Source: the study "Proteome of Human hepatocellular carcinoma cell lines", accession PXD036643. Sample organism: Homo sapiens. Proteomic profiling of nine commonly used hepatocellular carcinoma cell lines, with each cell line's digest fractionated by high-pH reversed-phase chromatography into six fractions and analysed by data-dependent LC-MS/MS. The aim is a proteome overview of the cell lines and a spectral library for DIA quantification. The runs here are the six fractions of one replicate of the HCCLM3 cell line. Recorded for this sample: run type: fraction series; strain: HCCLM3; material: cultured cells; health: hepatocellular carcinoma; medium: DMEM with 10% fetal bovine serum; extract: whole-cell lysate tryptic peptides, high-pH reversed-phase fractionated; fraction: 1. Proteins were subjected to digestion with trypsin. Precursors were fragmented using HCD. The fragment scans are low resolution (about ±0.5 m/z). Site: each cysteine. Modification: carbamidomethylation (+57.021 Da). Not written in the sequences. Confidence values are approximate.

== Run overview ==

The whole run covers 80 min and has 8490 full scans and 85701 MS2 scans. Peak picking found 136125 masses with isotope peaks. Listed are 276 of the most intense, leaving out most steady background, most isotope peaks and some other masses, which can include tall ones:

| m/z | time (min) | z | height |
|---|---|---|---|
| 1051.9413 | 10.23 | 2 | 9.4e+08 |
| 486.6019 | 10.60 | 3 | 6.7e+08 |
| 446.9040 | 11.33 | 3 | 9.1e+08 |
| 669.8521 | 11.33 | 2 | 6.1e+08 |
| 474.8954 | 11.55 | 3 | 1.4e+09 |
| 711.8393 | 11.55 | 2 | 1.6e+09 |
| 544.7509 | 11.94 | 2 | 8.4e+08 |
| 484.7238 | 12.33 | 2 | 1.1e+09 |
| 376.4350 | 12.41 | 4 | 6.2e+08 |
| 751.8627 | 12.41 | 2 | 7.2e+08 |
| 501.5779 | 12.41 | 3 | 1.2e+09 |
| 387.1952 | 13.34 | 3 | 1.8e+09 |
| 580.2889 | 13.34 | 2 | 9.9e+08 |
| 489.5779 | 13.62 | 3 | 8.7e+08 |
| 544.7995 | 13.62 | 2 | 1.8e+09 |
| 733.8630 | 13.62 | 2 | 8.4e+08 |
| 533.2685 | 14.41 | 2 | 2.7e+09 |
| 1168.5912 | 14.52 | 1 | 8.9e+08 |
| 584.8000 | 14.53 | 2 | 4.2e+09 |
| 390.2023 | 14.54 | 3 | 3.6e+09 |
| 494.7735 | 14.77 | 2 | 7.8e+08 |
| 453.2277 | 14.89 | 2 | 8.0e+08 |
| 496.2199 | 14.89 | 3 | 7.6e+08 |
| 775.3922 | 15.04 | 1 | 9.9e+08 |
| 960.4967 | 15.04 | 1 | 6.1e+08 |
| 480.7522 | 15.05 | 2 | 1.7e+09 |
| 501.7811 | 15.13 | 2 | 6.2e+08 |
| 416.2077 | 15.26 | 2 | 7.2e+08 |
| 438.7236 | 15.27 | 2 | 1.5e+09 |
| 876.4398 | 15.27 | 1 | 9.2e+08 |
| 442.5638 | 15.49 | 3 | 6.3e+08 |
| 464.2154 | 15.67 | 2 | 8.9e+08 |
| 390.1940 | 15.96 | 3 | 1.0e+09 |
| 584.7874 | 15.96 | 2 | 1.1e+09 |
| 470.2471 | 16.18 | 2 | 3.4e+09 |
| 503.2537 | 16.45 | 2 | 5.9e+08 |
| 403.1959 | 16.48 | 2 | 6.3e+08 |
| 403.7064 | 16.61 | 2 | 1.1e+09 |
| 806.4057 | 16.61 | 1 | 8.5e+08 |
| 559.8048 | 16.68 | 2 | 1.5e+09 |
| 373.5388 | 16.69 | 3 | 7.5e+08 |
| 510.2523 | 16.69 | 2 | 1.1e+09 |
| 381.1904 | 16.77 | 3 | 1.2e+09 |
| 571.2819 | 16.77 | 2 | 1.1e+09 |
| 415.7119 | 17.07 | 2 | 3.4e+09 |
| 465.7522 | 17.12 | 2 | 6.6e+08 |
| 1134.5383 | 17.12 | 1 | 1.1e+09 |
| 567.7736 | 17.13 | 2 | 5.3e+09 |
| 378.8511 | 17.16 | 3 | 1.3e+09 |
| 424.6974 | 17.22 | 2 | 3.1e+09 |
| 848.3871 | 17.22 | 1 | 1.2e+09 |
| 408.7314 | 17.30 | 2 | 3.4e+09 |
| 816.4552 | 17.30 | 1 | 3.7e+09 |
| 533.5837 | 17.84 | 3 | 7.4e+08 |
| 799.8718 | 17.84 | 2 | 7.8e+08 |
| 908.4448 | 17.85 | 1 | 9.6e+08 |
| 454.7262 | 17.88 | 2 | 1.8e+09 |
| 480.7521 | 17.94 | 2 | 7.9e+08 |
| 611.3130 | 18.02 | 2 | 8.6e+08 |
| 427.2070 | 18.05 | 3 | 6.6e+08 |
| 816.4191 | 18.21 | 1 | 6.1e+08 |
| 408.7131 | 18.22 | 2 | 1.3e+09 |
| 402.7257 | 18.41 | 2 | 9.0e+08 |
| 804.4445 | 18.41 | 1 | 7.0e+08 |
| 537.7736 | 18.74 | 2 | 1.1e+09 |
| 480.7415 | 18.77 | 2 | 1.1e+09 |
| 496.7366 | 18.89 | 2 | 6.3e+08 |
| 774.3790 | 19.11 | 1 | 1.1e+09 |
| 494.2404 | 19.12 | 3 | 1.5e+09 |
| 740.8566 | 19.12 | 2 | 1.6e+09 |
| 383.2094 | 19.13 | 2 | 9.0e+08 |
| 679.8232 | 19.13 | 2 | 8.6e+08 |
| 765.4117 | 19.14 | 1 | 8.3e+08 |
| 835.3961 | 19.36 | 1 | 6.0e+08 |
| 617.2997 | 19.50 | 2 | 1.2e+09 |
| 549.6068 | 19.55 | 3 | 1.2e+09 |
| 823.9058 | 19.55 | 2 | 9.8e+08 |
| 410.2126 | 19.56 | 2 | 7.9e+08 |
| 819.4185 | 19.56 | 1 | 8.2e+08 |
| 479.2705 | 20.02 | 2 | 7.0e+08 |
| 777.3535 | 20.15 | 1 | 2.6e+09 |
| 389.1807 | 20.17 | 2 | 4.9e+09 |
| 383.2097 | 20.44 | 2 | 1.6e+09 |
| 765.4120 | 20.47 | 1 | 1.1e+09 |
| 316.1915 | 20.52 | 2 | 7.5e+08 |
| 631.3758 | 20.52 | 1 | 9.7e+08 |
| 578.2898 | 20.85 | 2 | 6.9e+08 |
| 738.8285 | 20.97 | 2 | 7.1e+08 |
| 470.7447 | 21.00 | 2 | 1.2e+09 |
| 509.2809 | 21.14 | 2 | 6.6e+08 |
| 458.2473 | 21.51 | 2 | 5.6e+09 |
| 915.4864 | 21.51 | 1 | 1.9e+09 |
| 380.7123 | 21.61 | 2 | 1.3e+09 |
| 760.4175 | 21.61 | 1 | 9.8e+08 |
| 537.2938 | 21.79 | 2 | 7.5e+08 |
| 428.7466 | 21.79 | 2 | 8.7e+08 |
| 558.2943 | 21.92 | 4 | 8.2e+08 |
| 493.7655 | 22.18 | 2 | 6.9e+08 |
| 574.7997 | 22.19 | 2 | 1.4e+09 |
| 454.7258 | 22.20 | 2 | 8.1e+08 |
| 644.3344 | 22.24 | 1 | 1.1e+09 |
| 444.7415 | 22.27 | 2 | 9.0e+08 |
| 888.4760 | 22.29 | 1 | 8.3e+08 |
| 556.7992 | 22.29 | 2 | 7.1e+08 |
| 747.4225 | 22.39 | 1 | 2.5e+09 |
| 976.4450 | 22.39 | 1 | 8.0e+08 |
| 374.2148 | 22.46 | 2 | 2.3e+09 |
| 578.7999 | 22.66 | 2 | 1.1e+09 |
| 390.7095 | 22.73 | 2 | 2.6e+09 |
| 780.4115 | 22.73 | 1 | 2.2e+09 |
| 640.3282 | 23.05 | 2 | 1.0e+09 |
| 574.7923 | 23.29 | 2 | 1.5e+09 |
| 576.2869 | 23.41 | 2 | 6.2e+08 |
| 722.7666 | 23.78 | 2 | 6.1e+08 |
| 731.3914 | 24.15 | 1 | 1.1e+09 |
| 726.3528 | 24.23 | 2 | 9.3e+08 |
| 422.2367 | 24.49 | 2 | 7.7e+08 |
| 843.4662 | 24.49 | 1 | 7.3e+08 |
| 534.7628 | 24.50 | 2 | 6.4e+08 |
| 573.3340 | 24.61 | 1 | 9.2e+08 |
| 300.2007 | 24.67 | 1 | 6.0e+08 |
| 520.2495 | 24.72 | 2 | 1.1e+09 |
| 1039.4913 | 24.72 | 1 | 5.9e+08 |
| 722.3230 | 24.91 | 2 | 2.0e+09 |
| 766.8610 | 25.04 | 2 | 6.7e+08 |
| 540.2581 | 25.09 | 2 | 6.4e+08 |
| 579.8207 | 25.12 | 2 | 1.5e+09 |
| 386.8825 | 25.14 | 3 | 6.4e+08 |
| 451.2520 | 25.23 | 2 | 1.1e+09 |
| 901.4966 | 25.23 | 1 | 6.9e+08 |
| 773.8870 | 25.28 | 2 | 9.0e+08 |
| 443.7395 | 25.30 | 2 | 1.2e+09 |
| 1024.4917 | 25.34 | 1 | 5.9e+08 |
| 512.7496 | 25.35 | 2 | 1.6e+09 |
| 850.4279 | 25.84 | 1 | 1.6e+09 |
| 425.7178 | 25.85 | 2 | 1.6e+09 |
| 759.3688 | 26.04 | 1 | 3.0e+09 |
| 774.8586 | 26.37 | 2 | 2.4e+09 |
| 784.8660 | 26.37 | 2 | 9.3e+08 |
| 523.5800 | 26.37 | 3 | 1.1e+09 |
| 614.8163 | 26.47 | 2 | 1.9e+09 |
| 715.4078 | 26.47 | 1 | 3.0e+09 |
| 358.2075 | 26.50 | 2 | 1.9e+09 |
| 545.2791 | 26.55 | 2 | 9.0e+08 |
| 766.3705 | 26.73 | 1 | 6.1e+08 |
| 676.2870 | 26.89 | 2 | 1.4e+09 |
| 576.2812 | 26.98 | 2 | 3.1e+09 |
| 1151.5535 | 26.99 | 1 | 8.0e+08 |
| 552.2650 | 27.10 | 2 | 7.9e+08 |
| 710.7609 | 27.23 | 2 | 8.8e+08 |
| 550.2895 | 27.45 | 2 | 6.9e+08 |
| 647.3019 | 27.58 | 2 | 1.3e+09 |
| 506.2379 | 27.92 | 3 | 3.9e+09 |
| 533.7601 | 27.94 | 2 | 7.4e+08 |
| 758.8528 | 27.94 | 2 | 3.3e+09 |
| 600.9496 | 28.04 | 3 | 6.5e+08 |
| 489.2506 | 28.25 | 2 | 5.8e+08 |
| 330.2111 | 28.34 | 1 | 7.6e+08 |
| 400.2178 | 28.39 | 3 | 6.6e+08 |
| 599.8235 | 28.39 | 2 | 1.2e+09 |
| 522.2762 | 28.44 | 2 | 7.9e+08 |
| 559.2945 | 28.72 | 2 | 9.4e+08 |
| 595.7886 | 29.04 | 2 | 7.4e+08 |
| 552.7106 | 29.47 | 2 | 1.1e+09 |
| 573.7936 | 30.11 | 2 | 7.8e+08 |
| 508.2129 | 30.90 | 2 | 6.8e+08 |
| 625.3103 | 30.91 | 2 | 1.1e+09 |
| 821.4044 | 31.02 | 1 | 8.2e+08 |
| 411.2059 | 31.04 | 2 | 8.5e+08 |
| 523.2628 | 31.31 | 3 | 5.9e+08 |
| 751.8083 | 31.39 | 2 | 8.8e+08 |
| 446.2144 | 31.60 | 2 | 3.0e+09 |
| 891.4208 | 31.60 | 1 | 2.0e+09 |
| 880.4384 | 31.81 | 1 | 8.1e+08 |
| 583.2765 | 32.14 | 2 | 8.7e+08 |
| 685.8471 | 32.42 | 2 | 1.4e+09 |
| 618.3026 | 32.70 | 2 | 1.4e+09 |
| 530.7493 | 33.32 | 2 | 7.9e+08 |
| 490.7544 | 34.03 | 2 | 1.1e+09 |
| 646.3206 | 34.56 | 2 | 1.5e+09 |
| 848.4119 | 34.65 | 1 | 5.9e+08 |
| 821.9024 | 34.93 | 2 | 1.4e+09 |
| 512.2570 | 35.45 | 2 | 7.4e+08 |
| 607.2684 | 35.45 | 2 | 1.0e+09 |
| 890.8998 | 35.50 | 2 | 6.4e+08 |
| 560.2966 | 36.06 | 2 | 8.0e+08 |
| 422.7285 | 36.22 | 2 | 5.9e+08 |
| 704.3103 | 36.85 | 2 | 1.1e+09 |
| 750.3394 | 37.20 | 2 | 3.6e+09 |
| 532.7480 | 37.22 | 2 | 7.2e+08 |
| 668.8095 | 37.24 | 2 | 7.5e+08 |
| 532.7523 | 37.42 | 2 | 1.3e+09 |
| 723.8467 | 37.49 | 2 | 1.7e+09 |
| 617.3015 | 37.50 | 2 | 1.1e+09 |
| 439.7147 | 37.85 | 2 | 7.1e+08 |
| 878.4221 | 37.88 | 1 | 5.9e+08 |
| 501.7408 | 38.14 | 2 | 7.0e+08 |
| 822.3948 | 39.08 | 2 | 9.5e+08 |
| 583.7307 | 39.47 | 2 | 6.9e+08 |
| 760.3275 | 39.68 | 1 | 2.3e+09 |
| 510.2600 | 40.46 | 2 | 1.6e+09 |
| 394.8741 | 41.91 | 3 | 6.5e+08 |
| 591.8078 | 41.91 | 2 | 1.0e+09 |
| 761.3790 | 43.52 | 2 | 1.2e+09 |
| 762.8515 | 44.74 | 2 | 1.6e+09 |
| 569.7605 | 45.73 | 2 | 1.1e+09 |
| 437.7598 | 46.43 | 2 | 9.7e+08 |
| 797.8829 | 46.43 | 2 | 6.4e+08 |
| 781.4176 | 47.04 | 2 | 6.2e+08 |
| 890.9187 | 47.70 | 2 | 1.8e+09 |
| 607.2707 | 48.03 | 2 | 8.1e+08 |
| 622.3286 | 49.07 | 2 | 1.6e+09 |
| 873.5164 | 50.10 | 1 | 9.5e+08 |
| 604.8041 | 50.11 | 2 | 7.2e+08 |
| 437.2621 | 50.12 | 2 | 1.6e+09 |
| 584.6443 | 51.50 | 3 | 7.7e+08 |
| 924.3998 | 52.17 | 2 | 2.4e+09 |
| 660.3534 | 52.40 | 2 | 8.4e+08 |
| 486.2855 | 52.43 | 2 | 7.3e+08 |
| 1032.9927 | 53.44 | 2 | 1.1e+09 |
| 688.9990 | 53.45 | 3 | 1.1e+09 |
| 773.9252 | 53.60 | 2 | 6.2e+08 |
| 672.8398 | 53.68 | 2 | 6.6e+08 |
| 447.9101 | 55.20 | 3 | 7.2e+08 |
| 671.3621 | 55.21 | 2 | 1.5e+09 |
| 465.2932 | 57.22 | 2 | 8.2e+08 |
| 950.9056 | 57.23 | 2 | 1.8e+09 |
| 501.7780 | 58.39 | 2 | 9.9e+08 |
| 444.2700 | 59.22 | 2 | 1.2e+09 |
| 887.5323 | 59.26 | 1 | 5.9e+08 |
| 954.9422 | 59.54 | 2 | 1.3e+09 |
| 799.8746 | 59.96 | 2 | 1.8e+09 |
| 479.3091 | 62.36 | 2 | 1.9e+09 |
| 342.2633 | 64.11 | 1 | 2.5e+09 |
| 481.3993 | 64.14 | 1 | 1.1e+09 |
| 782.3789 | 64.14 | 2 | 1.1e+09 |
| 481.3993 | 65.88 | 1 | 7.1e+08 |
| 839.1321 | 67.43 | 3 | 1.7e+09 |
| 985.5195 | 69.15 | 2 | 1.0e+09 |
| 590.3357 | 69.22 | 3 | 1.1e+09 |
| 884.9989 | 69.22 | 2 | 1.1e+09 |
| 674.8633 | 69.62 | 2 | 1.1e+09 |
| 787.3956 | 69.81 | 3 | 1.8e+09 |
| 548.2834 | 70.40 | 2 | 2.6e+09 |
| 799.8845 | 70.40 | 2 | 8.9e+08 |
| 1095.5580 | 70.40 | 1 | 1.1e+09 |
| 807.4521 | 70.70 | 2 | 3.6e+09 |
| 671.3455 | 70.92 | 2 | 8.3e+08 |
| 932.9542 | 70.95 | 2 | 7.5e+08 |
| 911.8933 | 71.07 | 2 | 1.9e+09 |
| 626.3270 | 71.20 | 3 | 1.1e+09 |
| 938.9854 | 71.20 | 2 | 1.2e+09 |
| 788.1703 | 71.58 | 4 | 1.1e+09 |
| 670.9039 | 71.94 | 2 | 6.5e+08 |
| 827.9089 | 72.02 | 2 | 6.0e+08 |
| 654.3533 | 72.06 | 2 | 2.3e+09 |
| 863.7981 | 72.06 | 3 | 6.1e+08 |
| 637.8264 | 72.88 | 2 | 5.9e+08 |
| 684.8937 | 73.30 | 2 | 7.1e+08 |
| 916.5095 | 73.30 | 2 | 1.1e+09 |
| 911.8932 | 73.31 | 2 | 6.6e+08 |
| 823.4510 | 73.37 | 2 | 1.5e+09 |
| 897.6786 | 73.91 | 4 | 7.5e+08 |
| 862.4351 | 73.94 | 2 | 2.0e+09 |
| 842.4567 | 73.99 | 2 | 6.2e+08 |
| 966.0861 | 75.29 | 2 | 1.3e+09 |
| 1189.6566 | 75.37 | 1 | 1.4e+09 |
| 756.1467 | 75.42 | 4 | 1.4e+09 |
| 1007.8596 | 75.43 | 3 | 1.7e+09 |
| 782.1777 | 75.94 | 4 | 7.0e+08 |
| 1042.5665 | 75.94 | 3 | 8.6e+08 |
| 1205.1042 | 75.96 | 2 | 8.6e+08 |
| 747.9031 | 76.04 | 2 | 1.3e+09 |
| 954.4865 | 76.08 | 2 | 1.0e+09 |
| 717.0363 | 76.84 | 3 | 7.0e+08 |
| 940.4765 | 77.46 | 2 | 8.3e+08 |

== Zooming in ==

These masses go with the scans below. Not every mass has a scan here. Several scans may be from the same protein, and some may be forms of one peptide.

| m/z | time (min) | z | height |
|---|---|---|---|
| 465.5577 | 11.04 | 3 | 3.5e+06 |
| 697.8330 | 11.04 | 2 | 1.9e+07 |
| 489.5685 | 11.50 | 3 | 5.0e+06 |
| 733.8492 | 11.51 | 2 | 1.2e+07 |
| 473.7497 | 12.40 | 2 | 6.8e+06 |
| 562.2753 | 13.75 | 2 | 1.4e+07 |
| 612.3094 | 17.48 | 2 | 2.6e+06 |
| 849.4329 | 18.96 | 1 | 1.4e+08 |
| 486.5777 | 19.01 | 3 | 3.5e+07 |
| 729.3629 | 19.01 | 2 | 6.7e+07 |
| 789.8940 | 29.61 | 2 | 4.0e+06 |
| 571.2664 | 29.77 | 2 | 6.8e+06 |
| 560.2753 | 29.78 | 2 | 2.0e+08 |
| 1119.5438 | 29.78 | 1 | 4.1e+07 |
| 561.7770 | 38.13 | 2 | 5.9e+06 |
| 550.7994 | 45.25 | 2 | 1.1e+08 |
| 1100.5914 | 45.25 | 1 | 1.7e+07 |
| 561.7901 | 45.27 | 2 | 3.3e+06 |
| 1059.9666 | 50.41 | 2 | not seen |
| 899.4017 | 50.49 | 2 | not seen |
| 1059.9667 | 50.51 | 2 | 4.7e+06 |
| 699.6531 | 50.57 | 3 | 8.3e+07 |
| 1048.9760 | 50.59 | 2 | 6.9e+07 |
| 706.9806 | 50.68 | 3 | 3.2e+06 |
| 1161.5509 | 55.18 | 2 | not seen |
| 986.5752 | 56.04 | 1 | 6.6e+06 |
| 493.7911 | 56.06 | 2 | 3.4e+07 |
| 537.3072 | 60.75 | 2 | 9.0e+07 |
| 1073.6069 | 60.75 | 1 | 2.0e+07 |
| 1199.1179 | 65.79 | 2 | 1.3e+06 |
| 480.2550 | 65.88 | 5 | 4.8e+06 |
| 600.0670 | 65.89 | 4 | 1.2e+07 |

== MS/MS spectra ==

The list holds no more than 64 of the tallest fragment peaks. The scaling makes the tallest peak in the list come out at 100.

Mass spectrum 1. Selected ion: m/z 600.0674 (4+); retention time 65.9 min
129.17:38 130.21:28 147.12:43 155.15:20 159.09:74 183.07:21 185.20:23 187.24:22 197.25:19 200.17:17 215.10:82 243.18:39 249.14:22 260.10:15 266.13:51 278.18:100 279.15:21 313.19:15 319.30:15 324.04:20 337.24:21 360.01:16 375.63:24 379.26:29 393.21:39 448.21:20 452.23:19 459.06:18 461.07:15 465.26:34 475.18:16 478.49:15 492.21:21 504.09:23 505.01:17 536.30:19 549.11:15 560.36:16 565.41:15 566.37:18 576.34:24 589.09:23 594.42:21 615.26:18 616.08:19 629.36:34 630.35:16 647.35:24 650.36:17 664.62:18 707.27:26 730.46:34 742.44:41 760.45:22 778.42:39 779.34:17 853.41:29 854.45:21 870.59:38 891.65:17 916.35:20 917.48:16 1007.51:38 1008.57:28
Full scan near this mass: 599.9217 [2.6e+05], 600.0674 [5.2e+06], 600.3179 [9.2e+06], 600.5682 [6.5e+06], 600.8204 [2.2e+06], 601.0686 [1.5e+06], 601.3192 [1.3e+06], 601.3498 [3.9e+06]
Likeliest peptide: LEAQHQALVTLWHQLHVDMK (confidence 99%)
From: Plectin (PLEC, Q15149)
What each peak is: 278.18 = y2, 215.10 = a2, 159.09 = imm. W, 147.12 = y1, 742.44 = y6, 243.18 = b2, 393.21 = y3, 778.42 = b7, 129.17 = y1-H2O, 870.59 = y7, 1007.51 = y8, 629.36 = y5, 853.41 = y7-NH3, 1008.57 = y8 M+1, 760.45 = b7-H2O, 492.21 = y4, 197.25 = y3^2, 779.34 = b7 M+1, 630.35 = y5 M+1

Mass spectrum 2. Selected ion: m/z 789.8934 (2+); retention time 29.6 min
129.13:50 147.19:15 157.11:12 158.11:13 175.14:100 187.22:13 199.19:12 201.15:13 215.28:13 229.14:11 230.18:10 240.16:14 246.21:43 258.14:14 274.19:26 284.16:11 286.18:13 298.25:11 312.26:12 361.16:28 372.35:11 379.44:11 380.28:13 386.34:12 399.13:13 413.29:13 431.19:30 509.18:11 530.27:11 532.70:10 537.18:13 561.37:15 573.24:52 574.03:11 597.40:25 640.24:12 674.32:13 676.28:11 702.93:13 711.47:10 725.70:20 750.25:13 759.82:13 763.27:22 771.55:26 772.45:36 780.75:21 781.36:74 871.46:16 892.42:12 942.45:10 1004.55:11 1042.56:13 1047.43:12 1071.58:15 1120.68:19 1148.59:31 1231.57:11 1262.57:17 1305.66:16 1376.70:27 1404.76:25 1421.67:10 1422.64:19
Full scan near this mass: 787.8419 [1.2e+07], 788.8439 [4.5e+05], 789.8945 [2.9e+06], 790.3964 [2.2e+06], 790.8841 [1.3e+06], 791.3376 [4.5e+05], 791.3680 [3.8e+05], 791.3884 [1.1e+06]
Likeliest peptide: no peptide assigned

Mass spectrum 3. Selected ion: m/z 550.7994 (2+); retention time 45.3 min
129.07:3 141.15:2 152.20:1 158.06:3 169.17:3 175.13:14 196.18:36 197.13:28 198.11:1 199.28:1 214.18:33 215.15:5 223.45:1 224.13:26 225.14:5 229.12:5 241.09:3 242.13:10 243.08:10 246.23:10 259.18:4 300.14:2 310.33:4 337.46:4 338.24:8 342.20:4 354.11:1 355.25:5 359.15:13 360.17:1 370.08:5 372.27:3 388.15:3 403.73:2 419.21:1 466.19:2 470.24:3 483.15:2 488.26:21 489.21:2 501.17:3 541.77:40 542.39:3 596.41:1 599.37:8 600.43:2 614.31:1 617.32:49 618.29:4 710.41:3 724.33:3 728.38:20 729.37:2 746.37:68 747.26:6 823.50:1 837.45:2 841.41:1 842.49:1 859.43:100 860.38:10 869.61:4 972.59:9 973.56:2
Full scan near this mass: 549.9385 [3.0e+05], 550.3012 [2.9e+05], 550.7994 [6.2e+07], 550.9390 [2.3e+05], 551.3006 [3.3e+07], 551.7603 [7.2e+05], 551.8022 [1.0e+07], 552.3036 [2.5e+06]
Likeliest peptide: QLLEEELAR (confidence 99%)
From: Plectin (PLEC, Q15149)
What each peak is: 859.43 = y7, 746.37 = y6, 617.32 = y5, 541.77 = precursor-H2O^2, 214.18 = a2, 224.13 = b2-H2O, 488.26 = y4, 728.38 = y6-H2O, 175.13 = y1, 359.15 = y3, 242.13 = b2, 860.38 = y7 M+1, 246.23 = y2, 972.59 = y8, 599.37 = y5-H2O, 338.24 = b3-NH3, 747.26 = y6 M+1, 229.12 = y2-NH3, 355.25 = b3, 618.29 = y5 M+1, 342.20 = y3-NH3, 158.06 = y1-NH3, 724.33 = b6-H2O, 470.24 = y4-H2O, 489.21 = y4 M+1, 600.43 = y5-H2O M+1, 837.45 = b7-H2O, 973.56 = y8 M+1, 360.17 = y3 M+1

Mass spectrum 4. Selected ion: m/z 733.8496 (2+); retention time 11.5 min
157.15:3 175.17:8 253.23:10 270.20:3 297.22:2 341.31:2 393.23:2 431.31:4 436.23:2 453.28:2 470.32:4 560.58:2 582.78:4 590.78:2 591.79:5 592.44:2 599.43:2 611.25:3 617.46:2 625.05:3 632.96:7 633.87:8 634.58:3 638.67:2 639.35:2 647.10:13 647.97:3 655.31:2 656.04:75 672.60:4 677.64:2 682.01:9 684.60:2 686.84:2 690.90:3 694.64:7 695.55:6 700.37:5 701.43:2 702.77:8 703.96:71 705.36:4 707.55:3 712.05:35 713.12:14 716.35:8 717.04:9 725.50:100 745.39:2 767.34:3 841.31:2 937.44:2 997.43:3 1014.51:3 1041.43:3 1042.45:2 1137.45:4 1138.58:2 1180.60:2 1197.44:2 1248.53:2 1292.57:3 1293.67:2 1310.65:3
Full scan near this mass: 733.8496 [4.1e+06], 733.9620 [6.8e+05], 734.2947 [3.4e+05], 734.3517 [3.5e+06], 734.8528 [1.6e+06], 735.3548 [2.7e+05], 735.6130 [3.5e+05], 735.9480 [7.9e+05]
Likeliest peptide: LRAETEQGEQQR and a sodium ion in place of a proton (+21.982 Da), position not fixed by the fragments (confidence 90%)
From: Plectin (PLEC, Q15149)
What each peak is: 647.10 = b11^2, 253.23 = b2-NH3, 175.17 = y1, 700.37 = b6, 470.32 = b4, 431.31 = y3, 270.20 = b2, 767.34 = y6, 997.43 = y8, 1292.57 = b11, 157.15 = y1-H2O, 453.28 = b4-NH3, 599.43 = y10^2, 1180.60 = y10-NH3, 1293.67 = b11 M+1, 639.35 = y5, 701.43 = b6 M+1

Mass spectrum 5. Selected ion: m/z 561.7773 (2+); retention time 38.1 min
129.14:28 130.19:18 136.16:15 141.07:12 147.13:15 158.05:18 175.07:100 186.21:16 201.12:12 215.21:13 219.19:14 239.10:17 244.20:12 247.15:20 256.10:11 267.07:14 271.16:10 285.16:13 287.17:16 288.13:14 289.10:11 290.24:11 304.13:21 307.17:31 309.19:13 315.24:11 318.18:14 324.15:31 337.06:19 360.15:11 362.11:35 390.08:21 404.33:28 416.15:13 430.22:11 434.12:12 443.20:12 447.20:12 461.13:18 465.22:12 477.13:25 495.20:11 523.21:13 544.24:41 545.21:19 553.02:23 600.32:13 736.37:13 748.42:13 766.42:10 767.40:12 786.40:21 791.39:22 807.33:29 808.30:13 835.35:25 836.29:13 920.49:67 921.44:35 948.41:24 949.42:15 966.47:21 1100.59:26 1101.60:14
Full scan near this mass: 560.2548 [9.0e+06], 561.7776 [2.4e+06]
Likeliest peptide: GGAEGELQALR and a sodium ion in place of a proton (+21.982 Da), position not fixed by the fragments (confidence 90%)
From: Plectin (PLEC, Q15149)
What each peak is: 175.07 = y1, 807.33 = a9, 835.35 = b9, 948.41 = b10, 553.02 = precursor-H2O^2, 786.40 = y7, 337.06 = b4, 158.05 = a3 or y1-NH3, 949.42 = b10 M+1, 288.13 = y2, 836.29 = b9 M+1, 523.21 = b6, 600.32 = y5, 495.20 = a6, 271.16 = y2-NH3

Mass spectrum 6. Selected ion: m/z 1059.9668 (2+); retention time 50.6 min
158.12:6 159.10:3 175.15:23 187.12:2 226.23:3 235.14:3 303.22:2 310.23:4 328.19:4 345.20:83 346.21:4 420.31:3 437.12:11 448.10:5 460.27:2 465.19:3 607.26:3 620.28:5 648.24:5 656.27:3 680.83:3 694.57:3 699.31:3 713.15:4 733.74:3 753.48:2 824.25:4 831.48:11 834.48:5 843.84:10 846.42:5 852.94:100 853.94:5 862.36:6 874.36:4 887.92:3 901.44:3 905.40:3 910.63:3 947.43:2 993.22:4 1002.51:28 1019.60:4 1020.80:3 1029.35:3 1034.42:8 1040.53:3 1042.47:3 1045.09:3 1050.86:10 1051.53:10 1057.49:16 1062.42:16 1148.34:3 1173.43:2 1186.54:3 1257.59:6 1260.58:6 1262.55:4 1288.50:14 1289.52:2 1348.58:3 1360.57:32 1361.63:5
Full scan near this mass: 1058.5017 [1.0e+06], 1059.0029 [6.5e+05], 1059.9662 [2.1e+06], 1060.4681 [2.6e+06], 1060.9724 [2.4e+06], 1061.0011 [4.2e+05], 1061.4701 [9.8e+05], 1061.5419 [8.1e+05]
Likeliest peptide: DALDGPAAEAEPEHSFDGLR + a sodium ion in place of a proton (+21.982 Da) (site open) (confidence 90%)
From: Plectin (PLEC, Q15149)
What each peak is: 345.20 = y3, 1002.51 = y19^2, 175.15 = y1, 1057.49 = y9, 1062.42 = b11, 1288.50 = b13, 437.12 = b4, 831.48 = y7, 1050.86 = precursor-H2O^2, 1034.42 = a11, 862.36 = b9, 158.12 = y1-NH3, 1257.59 = y11, 328.19 = y3-NH3, 905.40 = a10, 607.26 = y5, 1186.54 = y10, 1040.53 = y9-NH3, 460.27 = y4, 1289.52 = b13 M+1, 187.12 = b2

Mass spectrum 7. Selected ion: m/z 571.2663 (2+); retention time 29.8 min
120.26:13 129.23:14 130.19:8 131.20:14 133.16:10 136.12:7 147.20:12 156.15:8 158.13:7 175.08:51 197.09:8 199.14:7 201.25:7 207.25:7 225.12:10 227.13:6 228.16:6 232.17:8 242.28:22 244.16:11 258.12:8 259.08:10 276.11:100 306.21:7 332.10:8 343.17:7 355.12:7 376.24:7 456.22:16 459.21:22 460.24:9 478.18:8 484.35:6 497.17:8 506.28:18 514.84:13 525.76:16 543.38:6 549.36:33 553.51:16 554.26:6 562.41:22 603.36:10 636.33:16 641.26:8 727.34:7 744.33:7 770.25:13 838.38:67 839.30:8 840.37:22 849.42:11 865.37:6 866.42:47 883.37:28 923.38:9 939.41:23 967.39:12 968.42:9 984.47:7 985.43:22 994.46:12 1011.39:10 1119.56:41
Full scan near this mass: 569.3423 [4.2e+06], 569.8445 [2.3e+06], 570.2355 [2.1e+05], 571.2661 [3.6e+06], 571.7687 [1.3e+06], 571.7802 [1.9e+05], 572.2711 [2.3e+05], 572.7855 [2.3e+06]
Likeliest peptide: LQLEACETR plus a sodium ion in place of a proton (+21.982 Da), site not determined (confidence 90%)
From: Plectin (PLEC, Q15149)
What each peak is: 276.11 = y2, 838.38 = a7, 175.08 = y1, 866.42 = b7, 549.36 = a5, 883.37 = y7-NH3, 939.41 = a8, 242.28 = b2, 562.41 = precursor-H2O^2, 506.28 = b4, 636.33 = y5, 770.25 = y6-NH3, 514.84 = y8^2, 967.39 = b8, 849.42 = b7-NH3, 225.12 = b2-NH3, 259.08 = y2-NH3, 1011.39 = y8-NH3, 968.42 = b8 M+1, 258.12 = y2-H2O, 158.13 = y1-NH3, 355.12 = b3

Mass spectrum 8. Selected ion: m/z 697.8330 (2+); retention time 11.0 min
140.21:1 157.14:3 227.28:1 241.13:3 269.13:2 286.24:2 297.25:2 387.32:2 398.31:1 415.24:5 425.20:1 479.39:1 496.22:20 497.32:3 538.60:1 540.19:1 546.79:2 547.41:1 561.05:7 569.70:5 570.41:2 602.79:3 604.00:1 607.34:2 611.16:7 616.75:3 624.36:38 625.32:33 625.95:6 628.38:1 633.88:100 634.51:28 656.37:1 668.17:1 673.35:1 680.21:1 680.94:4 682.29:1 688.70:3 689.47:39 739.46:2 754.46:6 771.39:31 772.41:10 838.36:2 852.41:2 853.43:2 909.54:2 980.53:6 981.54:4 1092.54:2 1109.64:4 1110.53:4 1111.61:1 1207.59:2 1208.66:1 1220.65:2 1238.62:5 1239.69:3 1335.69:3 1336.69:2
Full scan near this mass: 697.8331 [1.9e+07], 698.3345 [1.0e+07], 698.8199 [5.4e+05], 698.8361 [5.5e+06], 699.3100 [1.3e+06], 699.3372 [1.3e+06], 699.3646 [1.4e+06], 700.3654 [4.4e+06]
Likeliest peptide: REEAAVDAQQQK plus a sodium ion in place of a proton (+21.982 Da), site not determined (confidence 90%)
From: Plectin (PLEC, Q15149)
What each peak is: 980.53 = y9, 1238.62 = y11, 415.24 = b3, 1109.64 = y10, 981.54 = y9 M+1, 1239.69 = y11 M+1, 286.24 = b2, 656.37 = b6

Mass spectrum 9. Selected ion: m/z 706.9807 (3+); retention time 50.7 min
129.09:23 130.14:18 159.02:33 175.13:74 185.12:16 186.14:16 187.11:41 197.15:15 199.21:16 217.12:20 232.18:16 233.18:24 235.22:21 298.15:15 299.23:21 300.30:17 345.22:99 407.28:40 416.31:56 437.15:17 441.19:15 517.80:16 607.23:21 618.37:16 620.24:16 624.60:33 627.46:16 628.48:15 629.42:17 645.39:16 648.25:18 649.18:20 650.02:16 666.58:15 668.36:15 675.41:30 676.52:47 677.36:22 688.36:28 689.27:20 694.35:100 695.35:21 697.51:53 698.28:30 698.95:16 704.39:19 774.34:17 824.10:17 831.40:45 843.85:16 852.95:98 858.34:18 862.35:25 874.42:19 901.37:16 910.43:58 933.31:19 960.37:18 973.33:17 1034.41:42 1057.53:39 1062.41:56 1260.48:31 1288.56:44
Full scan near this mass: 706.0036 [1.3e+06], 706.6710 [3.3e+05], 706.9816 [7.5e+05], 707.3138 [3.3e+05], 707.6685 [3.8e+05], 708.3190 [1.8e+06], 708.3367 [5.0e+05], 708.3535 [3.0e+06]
The same neutral mass as scan 6, in a different charge state and at about the same time. A modification may sit on another residue here, which would move the fragments between the two sites. Shared peaks include scan 6's b9, b11, b13, y1, y3, y5, y7 and y9.
Likeliest peptide: DALDGPAAEAEPEHSFDGLR + a sodium ion in place of a proton (+21.982 Da) (site open) (confidence 90%)
From: Plectin (PLEC, Q15149)
What each peak is: 694.35 = y6, 345.22 = y3, 852.95 = y16^2, 175.13 = y1, 910.43 = y17^2, 1062.41 = b11, 416.31 = y7^2, 831.40 = y7, 1288.56 = b13, 187.11 = b2, 1057.53 = y9, 159.02 = a2, 862.35 = b9, 695.35 = y6 M+1, 607.23 = y5, 933.31 = b10, 704.39 = b14-H2O^2, 960.37 = y8, 629.42 = y11^2, 973.33 = b19^2, 901.37 = y17-H2O^2, 517.80 = y14^3, 620.24 = y11-H2O^2, 843.85 = y16-H2O^2

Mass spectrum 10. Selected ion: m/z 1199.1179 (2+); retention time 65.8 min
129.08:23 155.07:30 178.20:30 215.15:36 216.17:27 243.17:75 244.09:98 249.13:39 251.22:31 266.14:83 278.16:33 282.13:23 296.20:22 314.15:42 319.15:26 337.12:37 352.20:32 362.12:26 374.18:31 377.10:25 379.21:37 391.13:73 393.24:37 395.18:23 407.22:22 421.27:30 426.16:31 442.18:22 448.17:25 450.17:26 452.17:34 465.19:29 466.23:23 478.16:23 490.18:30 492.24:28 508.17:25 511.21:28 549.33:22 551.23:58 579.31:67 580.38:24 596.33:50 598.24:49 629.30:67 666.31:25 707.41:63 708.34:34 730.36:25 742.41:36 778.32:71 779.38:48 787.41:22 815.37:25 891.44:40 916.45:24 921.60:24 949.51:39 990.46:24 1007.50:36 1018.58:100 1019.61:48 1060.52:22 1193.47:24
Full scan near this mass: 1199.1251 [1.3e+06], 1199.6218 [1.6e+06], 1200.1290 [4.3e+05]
The same neutral mass as scan 1, in a different charge state and at about the same time. Shared peaks include that scan's b2, b7, y2, y3, y4, y5, y6 and y8.
Likeliest peptide: LEAQHQALVTLWHQLHVDMK (confidence 90%)
From: Plectin (PLEC, Q15149)
What each peak is: 243.17 = b2, 778.32 = b7, 629.30 = y5, 579.31 = b5, 707.41 = b6, 314.15 = b3, 891.44 = b8, 393.24 = y3, 742.41 = y6, 215.15 = a2, 1007.50 = y8, 708.34 = b6 M+1, 278.16 = y2, 492.24 = y4, 1193.47 = y9, 580.38 = b5 M+1, 990.46 = b9 or y8-NH3, 129.08 = y1-H2O, 296.20 = b3-H2O, 1060.52 = b18^2, 442.18 = b4

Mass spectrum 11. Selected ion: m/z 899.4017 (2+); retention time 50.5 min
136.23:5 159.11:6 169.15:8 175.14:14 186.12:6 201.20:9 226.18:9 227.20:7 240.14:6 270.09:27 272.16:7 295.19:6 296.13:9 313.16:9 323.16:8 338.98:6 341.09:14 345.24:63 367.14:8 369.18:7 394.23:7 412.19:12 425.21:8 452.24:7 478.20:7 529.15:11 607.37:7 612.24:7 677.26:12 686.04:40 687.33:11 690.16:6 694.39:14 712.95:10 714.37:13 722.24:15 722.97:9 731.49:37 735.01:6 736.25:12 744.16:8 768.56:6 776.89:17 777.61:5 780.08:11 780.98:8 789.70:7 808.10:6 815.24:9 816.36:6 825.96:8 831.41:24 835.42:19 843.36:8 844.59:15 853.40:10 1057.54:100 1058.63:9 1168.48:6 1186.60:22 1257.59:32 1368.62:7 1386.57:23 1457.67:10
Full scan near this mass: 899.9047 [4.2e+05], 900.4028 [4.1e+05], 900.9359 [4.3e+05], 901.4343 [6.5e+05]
Compared with scan 6, this peptide measures about 321.13 Da lighter. Shared peaks include scan 6's y1, y3, y5, y7, y9, y10 and y11.
Likeliest peptide: DGPAAEAEPEHSFDGLR (confidence 99%)
From: Plectin (PLEC, Q15149)
What each peak is: 1057.54 = y9, 345.24 = y3, 1257.59 = y11, 270.09 = b3, 831.41 = y7, 1386.57 = y12, 1186.60 = y10, 341.09 = b4, 694.39 = y6, 175.14 = y1, 412.19 = b5, 677.26 = y6-NH3, 529.15 = y9^2, 1457.67 = y13, 313.16 = a4, 1058.63 = y9 M+1, 323.16 = b4-H2O, 612.24 = b7, 394.23 = b5-H2O, 1368.62 = y12-H2O, 607.37 = y5, 1168.48 = y10-H2O

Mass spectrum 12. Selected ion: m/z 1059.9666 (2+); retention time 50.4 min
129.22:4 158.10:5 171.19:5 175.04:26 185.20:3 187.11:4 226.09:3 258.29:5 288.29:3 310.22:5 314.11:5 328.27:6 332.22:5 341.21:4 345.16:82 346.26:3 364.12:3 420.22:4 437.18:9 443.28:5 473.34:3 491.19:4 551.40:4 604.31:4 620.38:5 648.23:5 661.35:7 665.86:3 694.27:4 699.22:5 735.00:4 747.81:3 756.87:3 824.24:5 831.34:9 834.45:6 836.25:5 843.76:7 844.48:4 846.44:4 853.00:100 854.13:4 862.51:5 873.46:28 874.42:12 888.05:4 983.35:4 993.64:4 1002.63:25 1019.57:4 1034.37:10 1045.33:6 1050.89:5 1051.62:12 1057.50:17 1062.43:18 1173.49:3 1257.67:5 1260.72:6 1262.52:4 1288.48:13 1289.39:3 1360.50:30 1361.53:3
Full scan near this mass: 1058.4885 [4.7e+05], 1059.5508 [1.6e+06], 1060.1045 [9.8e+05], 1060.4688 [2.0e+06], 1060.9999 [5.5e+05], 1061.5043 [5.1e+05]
The same precursor as scan 6 and at about the same time. The peaks in common include scan 6's b11, b13, y1, y3, y7, y9, y11 and y19^2.
Likeliest peptide: DALDGPAAEAEPEHSFDGLR with a sodium ion in place of a proton (+21.982 Da) (unlocalised) (confidence 90%)
From: Plectin (PLEC, Q15149)
What each peak is: 345.16 = y3, 175.04 = y1, 1002.63 = y19^2, 1062.43 = b11, 1057.50 = y9, 1288.48 = b13, 1051.62 = precursor-NH3^2, 1034.37 = a11, 437.18 = b4, 831.34 = y7, 834.45 = a9, 443.28 = y4-NH3, 158.10 = y1-NH3, 1050.89 = precursor-H2O^2, 1257.67 = y11, 187.11 = b2, 694.27 = y6, 288.29 = y2, 1289.39 = b13 M+1

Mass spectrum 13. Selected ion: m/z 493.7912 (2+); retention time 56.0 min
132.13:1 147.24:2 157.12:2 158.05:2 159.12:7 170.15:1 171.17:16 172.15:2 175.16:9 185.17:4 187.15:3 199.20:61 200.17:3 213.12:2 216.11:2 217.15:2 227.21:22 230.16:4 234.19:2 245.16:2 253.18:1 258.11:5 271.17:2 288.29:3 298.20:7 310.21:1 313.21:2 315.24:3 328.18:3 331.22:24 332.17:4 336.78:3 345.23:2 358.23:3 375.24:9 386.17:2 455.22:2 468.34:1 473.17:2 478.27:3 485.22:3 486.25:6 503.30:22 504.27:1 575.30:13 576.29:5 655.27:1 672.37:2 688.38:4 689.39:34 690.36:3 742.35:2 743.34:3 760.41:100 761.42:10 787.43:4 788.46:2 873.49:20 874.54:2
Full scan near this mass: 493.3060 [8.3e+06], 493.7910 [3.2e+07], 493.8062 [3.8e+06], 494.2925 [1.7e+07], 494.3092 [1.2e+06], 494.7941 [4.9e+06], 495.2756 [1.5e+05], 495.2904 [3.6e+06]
Likeliest peptide: LLAWQSLR (confidence 99%)
From: Plectin (PLEC, Q15149)
What each peak is: 760.41 = y6, 199.20 = a2, 689.39 = y5, 227.21 = b2, 503.30 = y4, 873.49 = y7, 761.42 = y6 M+1, 375.24 = y3, 175.16 = y1, 298.20 = b3, 159.12 = imm. W, 486.25 = y4-NH3, 690.36 = y5 M+1, 358.23 = y3-NH3, 743.34 = y6-NH3, 288.29 = y2, 345.23 = y5^2, 874.54 = y7 M+1, 157.12 = y1-H2O, 504.27 = y4 M+1

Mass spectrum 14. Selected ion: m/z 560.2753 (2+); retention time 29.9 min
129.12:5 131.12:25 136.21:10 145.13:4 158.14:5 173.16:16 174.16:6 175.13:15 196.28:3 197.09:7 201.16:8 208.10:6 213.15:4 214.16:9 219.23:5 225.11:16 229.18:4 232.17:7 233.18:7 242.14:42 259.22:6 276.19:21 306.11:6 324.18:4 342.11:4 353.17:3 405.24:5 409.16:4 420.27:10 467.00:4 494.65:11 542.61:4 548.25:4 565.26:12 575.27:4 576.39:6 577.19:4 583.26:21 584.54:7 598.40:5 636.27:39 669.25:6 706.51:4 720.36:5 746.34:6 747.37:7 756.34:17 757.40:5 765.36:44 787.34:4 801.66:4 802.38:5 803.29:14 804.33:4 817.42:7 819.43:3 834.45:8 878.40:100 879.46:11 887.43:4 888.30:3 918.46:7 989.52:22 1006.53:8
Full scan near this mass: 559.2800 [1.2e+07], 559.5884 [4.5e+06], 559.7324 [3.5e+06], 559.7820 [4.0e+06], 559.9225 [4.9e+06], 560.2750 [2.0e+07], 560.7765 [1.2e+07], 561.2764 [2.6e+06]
Relative to scan 7, this peptide measures about 21.98 Da lighter. The peaks in common include scan 7's b2, y1, y2 and y5.
Likeliest peptide: LQLEACETR (confidence 99%)
From: Plectin (PLEC, Q15149)
What each peak is: 878.40 = y7, 765.36 = y6, 242.14 = b2, 636.27 = y5, 989.52 = y8-NH3, 276.19 = y2, 225.11 = b2-NH3, 175.13 = y1, 565.26 = y4, 879.46 = y7 M+1, 214.16 = a2, 1006.53 = y8, 747.37 = y6-H2O, 259.22 = y2-NH3, 405.24 = y3, 158.14 = y1-NH3, 548.25 = y4-NH3

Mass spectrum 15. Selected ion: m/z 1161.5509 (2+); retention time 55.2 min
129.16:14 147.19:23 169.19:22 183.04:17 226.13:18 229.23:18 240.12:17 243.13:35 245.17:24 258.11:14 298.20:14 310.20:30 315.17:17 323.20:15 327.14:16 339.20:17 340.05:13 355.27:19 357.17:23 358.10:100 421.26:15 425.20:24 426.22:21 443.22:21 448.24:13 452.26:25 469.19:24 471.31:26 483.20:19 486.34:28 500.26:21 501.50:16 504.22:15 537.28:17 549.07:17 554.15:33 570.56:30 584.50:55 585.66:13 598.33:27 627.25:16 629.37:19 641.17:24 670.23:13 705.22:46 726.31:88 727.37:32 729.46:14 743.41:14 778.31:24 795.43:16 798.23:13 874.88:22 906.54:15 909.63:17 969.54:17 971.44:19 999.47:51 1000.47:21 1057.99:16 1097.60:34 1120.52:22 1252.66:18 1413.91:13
Likeliest peptide: LEDLLQDAQDEKEQLN[+0.9840]EYK (confidence 85%)
From: Plectin (PLEC, Q15149)
What each peak is: 358.10 = b3, 584.50 = b5, 243.13 = b2, 554.15 = y4, 310.20 = y2, 471.31 = b4, 778.31 = y6-NH3, 147.19 = y1, 443.22 = a4, 1252.66 = b11-H2O, 537.28 = y4-NH3, 795.43 = y6, 421.26 = y3-H2O, 906.54 = y7-H2O, 129.16 = y1-H2O, 585.66 = b5 M+1

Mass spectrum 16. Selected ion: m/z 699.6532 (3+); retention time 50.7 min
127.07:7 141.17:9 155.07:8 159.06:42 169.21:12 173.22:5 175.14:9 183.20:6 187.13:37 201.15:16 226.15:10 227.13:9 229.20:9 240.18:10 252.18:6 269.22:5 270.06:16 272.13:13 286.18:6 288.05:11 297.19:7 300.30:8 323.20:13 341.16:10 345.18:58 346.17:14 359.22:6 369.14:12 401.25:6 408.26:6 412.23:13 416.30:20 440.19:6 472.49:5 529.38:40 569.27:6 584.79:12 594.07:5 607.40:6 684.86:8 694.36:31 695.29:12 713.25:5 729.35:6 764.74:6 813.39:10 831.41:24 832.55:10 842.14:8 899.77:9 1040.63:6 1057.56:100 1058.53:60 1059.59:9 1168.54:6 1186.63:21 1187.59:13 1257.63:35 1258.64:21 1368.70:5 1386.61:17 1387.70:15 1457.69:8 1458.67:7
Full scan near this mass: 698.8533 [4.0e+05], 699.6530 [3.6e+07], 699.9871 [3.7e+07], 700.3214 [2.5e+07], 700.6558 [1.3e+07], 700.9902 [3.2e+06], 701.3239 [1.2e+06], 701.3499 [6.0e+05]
Compared with scan 12, the neutral mass is about 21.98 Da lighter. Shared peaks include scan 12's b2, y1, y3, y6, y7, y9 and y11.
Likeliest peptide: DALDGPAAEAEPEHSFDGLR (confidence 99%)
From: Plectin (PLEC, Q15149)
What each peak is: 1057.56 = y9, 1058.53 = y9 M+1, 345.18 = y3, 159.06 = a2, 529.38 = y9^2, 187.13 = b2, 1257.63 = y11, 694.36 = y6, 831.41 = y7, 1258.64 = y11 M+1, 1186.63 = y10, 416.30 = y7^2, 1386.61 = y12, 1387.70 = y12 M+1, 1187.59 = y10 M+1, 272.13 = a3, 695.29 = y6 M+1, 584.79 = y10-H2O^2, 832.55 = y7 M+1, 813.39 = y15^2 or y7-H2O, 175.14 = y1, 899.77 = y17^2, 842.14 = y16^2, 1457.69 = y13, 684.86 = y12-H2O^2, 300.30 = b3, 1458.67 = y13 M+1, 569.27 = b6, 764.74 = y14^2, 729.35 = y13^2, 607.40 = y5, 1168.54 = y10-H2O, 173.22 = y3^2, 1368.70 = y12-H2O

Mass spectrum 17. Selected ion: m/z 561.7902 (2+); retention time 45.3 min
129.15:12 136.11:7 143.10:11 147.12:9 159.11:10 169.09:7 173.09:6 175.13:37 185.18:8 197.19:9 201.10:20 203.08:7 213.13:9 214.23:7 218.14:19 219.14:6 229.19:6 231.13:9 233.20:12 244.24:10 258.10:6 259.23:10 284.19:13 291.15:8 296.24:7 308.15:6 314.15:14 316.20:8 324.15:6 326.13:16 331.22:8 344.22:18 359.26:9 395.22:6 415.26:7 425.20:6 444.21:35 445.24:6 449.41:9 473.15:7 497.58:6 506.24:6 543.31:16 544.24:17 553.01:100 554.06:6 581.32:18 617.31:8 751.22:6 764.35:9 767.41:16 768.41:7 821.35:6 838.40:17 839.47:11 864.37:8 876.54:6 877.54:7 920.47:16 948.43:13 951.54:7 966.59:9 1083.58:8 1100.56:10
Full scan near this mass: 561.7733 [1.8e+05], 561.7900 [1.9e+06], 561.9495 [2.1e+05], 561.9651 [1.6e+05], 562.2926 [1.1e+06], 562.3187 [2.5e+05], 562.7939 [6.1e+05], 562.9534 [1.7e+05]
Likeliest peptide: QLLEEELAR, carrying a sodium ion in place of a proton (+21.982 Da) at an undetermined site (confidence 90%)
From: Plectin (PLEC, Q15149)
What each peak is: 553.01 = precursor-H2O^2, 175.13 = y1, 920.47 = a8, 948.43 = b8, 359.26 = y3, 764.35 = b6, 617.31 = y5 or b5-H2O, 864.37 = y7-NH3, 877.54 = b7, 506.24 = b4, 229.19 = y2-NH3, 751.22 = y6-NH3

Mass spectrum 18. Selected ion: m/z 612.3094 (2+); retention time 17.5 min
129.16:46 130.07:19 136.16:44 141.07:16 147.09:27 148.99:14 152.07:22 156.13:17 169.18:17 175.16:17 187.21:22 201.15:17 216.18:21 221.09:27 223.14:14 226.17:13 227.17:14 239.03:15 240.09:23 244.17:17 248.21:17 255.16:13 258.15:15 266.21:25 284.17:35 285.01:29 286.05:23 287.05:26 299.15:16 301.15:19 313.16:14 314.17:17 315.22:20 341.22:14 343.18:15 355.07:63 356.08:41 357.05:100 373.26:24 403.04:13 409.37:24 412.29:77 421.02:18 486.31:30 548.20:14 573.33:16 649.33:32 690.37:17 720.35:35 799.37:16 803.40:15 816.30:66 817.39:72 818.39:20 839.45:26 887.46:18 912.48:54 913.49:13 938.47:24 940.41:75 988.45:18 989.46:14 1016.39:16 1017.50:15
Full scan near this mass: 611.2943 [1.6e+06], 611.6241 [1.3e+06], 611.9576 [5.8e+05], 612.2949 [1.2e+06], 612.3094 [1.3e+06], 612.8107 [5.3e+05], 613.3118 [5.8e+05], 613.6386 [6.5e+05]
Likeliest peptide: EGVVGPELHHK with a sodium ion in place of a proton (+21.982 Da); the site is not settled (confidence 90%)
From: Plectin (PLEC, Q15149)
What each peak is: 940.41 = b9, 129.16 = y1-H2O, 284.17 = y2, 147.09 = y1, 839.45 = y7, 266.21 = y2-H2O, 938.47 = y8, 187.21 = b2, 690.37 = b7, 258.15 = a3, 803.40 = b8, 343.18 = y5^2

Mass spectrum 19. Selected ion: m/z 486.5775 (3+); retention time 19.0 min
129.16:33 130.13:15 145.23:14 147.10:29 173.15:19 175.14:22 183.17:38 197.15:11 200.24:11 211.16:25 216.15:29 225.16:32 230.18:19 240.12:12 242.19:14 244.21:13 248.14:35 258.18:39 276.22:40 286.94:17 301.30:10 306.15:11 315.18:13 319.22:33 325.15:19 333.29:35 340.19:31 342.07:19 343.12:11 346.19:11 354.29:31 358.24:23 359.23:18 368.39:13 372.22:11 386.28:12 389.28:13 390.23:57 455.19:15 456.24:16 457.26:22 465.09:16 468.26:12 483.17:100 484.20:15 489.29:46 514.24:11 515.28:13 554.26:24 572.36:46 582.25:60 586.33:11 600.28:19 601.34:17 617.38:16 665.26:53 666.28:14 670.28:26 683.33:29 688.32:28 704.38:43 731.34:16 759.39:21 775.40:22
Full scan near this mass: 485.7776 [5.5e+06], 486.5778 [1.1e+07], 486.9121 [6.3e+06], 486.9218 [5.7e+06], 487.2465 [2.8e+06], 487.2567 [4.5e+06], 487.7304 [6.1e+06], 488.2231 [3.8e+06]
Likeliest peptide: HSEEVTASQVAATK (confidence 99%)
From: Plectin (PLEC, Q15149)
What each peak is: 483.17 = b4, 582.25 = b5, 390.23 = y4, 665.26 = b6-H2O, 489.29 = y5, 704.38 = y7, 248.14 = y2, 129.16 = y1-H2O, 319.22 = y3, 225.16 = b2, 147.10 = y1, 683.33 = b6, 554.26 = a5, 775.40 = y8, 230.18 = y2-H2O, 617.38 = y6, 455.19 = a4, 484.20 = b4 M+1, 666.28 = b6-H2O M+1, 242.19 = b4^2, 372.22 = y4-H2O

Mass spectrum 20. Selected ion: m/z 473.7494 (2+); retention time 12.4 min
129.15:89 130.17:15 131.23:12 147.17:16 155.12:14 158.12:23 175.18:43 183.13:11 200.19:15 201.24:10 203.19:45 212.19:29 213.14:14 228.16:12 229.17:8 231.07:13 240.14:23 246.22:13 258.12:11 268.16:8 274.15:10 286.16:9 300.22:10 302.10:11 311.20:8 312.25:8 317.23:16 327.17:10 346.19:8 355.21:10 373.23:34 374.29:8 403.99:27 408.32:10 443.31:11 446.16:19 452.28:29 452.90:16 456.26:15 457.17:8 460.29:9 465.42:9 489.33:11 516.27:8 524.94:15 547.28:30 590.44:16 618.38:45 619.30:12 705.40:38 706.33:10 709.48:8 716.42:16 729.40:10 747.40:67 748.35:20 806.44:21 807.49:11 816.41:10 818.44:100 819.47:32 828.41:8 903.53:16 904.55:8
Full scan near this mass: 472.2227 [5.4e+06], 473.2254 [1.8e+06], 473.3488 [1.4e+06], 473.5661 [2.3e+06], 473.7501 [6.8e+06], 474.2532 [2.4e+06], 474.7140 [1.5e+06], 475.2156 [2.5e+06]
Likeliest peptide: KAEATEAAR (confidence 99%)
From: Plectin (PLEC, Q15149)
What each peak is: 818.44 = y8, 747.40 = y7, 618.38 = y6, 175.18 = y1, 819.47 = y8 M+1, 547.28 = y5, 158.12 = y1-NH3, 748.35 = y7 M+1, 446.16 = y4, 317.23 = y3, 200.19 = b2, 246.22 = y2, 228.16 = y2-H2O, 619.30 = y6 M+1, 183.13 = b2-NH3, 729.40 = y7-H2O, 300.22 = y3-NH3, 274.15 = y5^2, 311.20 = b3-H2O

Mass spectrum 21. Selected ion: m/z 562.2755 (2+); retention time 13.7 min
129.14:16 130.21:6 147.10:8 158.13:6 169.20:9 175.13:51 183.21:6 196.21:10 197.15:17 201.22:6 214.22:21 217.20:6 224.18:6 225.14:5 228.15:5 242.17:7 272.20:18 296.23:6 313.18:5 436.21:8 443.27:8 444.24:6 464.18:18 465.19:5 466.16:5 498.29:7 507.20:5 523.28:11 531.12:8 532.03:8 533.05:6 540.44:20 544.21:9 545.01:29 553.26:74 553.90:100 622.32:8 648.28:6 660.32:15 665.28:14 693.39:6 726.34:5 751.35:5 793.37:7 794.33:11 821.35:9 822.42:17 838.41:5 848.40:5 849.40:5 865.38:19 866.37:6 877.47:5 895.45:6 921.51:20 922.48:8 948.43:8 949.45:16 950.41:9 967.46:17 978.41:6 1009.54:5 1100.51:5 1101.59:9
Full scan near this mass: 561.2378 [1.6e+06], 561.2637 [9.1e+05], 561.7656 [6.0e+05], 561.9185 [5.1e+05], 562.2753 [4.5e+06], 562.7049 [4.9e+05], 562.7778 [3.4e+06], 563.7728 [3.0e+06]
Likeliest peptide: QLAEGTAQQR with a sodium ion in place of a proton (+21.982 Da) (unlocalised) (confidence 90%)
From: Plectin (PLEC, Q15149)
What each peak is: 553.26 = precursor-H2O^2, 175.13 = y1, 214.22 = a2, 865.38 = y8-NH3, 464.18 = b4, 949.45 = b9, 660.32 = y6, 665.28 = a7, 794.33 = y7-NH3, 950.41 = b9 M+1, 821.35 = b8, 436.21 = a4, 622.32 = b6, 242.17 = b2, 498.29 = y9^2, 866.37 = y8-NH3 M+1, 978.41 = y9-NH3, 693.39 = b7, 296.23 = b3-NH3, 224.18 = b2-H2O, 158.13 = y1-NH3, 465.19 = b4 M+1, 313.18 = b3

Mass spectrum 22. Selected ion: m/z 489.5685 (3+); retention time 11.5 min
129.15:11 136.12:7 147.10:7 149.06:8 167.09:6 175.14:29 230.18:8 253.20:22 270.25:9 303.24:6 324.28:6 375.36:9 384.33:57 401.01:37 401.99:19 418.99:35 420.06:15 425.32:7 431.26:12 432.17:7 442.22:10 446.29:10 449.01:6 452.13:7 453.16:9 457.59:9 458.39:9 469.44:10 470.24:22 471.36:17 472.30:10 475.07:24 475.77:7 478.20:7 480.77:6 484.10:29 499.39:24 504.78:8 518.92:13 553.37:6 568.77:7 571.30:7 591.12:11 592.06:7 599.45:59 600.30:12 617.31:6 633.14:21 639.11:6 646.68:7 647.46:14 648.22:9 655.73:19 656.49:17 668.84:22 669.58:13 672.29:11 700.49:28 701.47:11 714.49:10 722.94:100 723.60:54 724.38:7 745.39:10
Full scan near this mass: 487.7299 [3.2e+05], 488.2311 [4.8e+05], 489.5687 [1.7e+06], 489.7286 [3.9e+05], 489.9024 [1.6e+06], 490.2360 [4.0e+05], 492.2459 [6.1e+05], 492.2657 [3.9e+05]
The same neutral mass as scan 4, in a different charge state and at about the same time. The peaks in common include that scan's b2, b4, b6, y1, y3 and y10^2.
Likeliest peptide: LRAETEQGEQQR with a sodium ion in place of a proton (+21.982 Da) (unlocalised) (confidence 90%)
From: Plectin (PLEC, Q15149)
What each peak is: 599.45 = y10^2, 384.33 = y6^2, 175.14 = y1, 700.49 = b6, 499.39 = y8^2, 253.20 = b2-NH3, 470.24 = b4, 518.92 = b9^2, 431.26 = y3, 701.47 = b6 M+1, 270.25 = b2, 571.30 = b5, 449.01 = y7^2, 553.37 = b5-H2O, 303.24 = y2, 324.28 = b3-NH3

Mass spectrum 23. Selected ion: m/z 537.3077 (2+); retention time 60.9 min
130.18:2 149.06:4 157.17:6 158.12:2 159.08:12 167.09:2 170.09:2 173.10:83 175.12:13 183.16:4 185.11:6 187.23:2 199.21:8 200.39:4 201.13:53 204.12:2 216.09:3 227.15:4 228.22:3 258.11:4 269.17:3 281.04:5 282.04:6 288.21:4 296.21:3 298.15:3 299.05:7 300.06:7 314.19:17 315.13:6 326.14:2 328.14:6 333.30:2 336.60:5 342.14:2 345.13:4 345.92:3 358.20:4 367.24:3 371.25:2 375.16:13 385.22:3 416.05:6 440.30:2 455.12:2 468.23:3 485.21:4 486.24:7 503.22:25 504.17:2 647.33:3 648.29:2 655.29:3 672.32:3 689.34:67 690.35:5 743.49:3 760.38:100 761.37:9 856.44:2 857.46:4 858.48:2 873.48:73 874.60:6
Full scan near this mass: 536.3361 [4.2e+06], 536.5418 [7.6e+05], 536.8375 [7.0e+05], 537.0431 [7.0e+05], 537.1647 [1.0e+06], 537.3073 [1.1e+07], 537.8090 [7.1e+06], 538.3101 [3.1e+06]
Against scan 13, the neutral mass is about 87.03 Da heavier. The peaks in common include that scan's y1, y2, y3, y4, y5, y6 and y7. Moved by the same mass: that scan's b2 to 314.19 (b3 here), b3 to 385.22 (b4 here).
Likeliest peptide: SLLAWQSLR (confidence 99%)
From: Plectin (PLEC, Q15149)
What each peak is: 760.38 = y6, 173.10 = a2, 873.48 = y7, 689.34 = y5, 201.13 = b2, 503.22 = y4, 314.19 = b3, 375.16 = y3, 175.12 = y1, 159.08 = imm. W, 761.37 = y6 M+1, 486.24 = y4-NH3, 874.60 = y7 M+1, 157.17 = y1-H2O, 690.35 = y5 M+1, 183.16 = b2-H2O, 358.20 = y3-NH3, 288.21 = y2, 672.32 = y5-NH3, 385.22 = b4, 296.21 = b3-H2O, 367.24 = b4-H2O, 504.17 = y4 M+1, 856.44 = y7-NH3

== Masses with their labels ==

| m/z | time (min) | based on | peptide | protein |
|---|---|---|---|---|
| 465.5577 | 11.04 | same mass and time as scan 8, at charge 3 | REEAAVDAQQQK with a sodium ion in place of a proton (+21.982 Da) (unlocalised) | PLEC |
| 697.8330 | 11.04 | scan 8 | REEAAVDAQQQK + a sodium ion in place of a proton (+21.982 Da) (site open) | PLEC |
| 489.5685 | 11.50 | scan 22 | LRAETEQGEQQR with a sodium ion in place of a proton (+21.982 Da); the site is not settled | PLEC |
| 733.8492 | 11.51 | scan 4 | LRAETEQGEQQR with a sodium ion in place of a proton (+21.982 Da); the site is not settled | PLEC |
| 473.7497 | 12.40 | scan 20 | KAEATEAAR | PLEC |
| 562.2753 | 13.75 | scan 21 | QLAEGTAQQR + a sodium ion in place of a proton (+21.982 Da) (site open) | PLEC |
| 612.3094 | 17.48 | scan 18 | EGVVGPELHHK and a sodium ion in place of a proton (+21.982 Da), position not fixed by the fragments | PLEC |
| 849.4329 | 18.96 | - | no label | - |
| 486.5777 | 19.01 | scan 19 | HSEEVTASQVAATK | PLEC |
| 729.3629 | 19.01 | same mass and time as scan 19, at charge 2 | HSEEVTASQVAATK | PLEC |
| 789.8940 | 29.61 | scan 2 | no label | - |
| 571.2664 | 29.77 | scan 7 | LQLEACETR, carrying a sodium ion in place of a proton (+21.982 Da) at an undetermined site | PLEC |
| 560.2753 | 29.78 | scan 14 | LQLEACETR | PLEC |
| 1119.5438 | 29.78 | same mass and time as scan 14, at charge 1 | LQLEACETR | PLEC |
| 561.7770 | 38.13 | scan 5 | GGAEGELQALR, carrying a sodium ion in place of a proton (+21.982 Da) at an undetermined site | PLEC |
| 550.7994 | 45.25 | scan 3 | QLLEEELAR | PLEC |
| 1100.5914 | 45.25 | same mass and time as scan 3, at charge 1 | QLLEEELAR | PLEC |
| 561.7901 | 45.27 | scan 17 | QLLEEELAR with a sodium ion in place of a proton (+21.982 Da); the site is not settled | PLEC |
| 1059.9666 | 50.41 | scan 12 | DALDGPAAEAEPEHSFDGLR, carrying a sodium ion in place of a proton (+21.982 Da) at an undetermined site | PLEC |
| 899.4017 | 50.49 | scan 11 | DGPAAEAEPEHSFDGLR | PLEC |
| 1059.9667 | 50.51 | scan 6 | DALDGPAAEAEPEHSFDGLR with a sodium ion in place of a proton (+21.982 Da); the site is not settled | PLEC |
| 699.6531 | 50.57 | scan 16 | DALDGPAAEAEPEHSFDGLR | PLEC |
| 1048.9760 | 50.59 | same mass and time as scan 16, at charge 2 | DALDGPAAEAEPEHSFDGLR | PLEC |
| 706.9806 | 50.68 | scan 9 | DALDGPAAEAEPEHSFDGLR plus a sodium ion in place of a proton (+21.982 Da), site not determined | PLEC |
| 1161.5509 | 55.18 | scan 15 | LEDLLQDAQDEKEQLN[+0.9840]EYK | PLEC |
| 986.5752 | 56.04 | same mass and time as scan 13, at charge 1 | LLAWQSLR | PLEC |
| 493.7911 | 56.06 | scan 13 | LLAWQSLR | PLEC |
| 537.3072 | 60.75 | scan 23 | SLLAWQSLR | PLEC |
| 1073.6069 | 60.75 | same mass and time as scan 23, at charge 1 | SLLAWQSLR | PLEC |
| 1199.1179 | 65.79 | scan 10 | LEAQHQALVTLWHQLHVDMK | PLEC |
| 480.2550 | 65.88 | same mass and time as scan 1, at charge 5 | LEAQHQALVTLWHQLHVDMK | PLEC |
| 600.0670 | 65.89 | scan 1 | LEAQHQALVTLWHQLHVDMK | PLEC |

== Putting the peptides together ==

- Scans 1, 3, 4, 5, 6, 7, 8, 9, 10, 11, 12, 13, 14, 15, 16, 17, 18, 19, 20, 21, 22 and 23: 15 peptides of Plectin (PLEC, Q15149). These scans cover residues 897-915, 1009-1037, 1131-1139, 1541-1552, 1606-1616, 1836-1845, 1855-1875, 2350-2358, 2748-2761, 2768-2787 and 2893-2903 of its 4684 residues.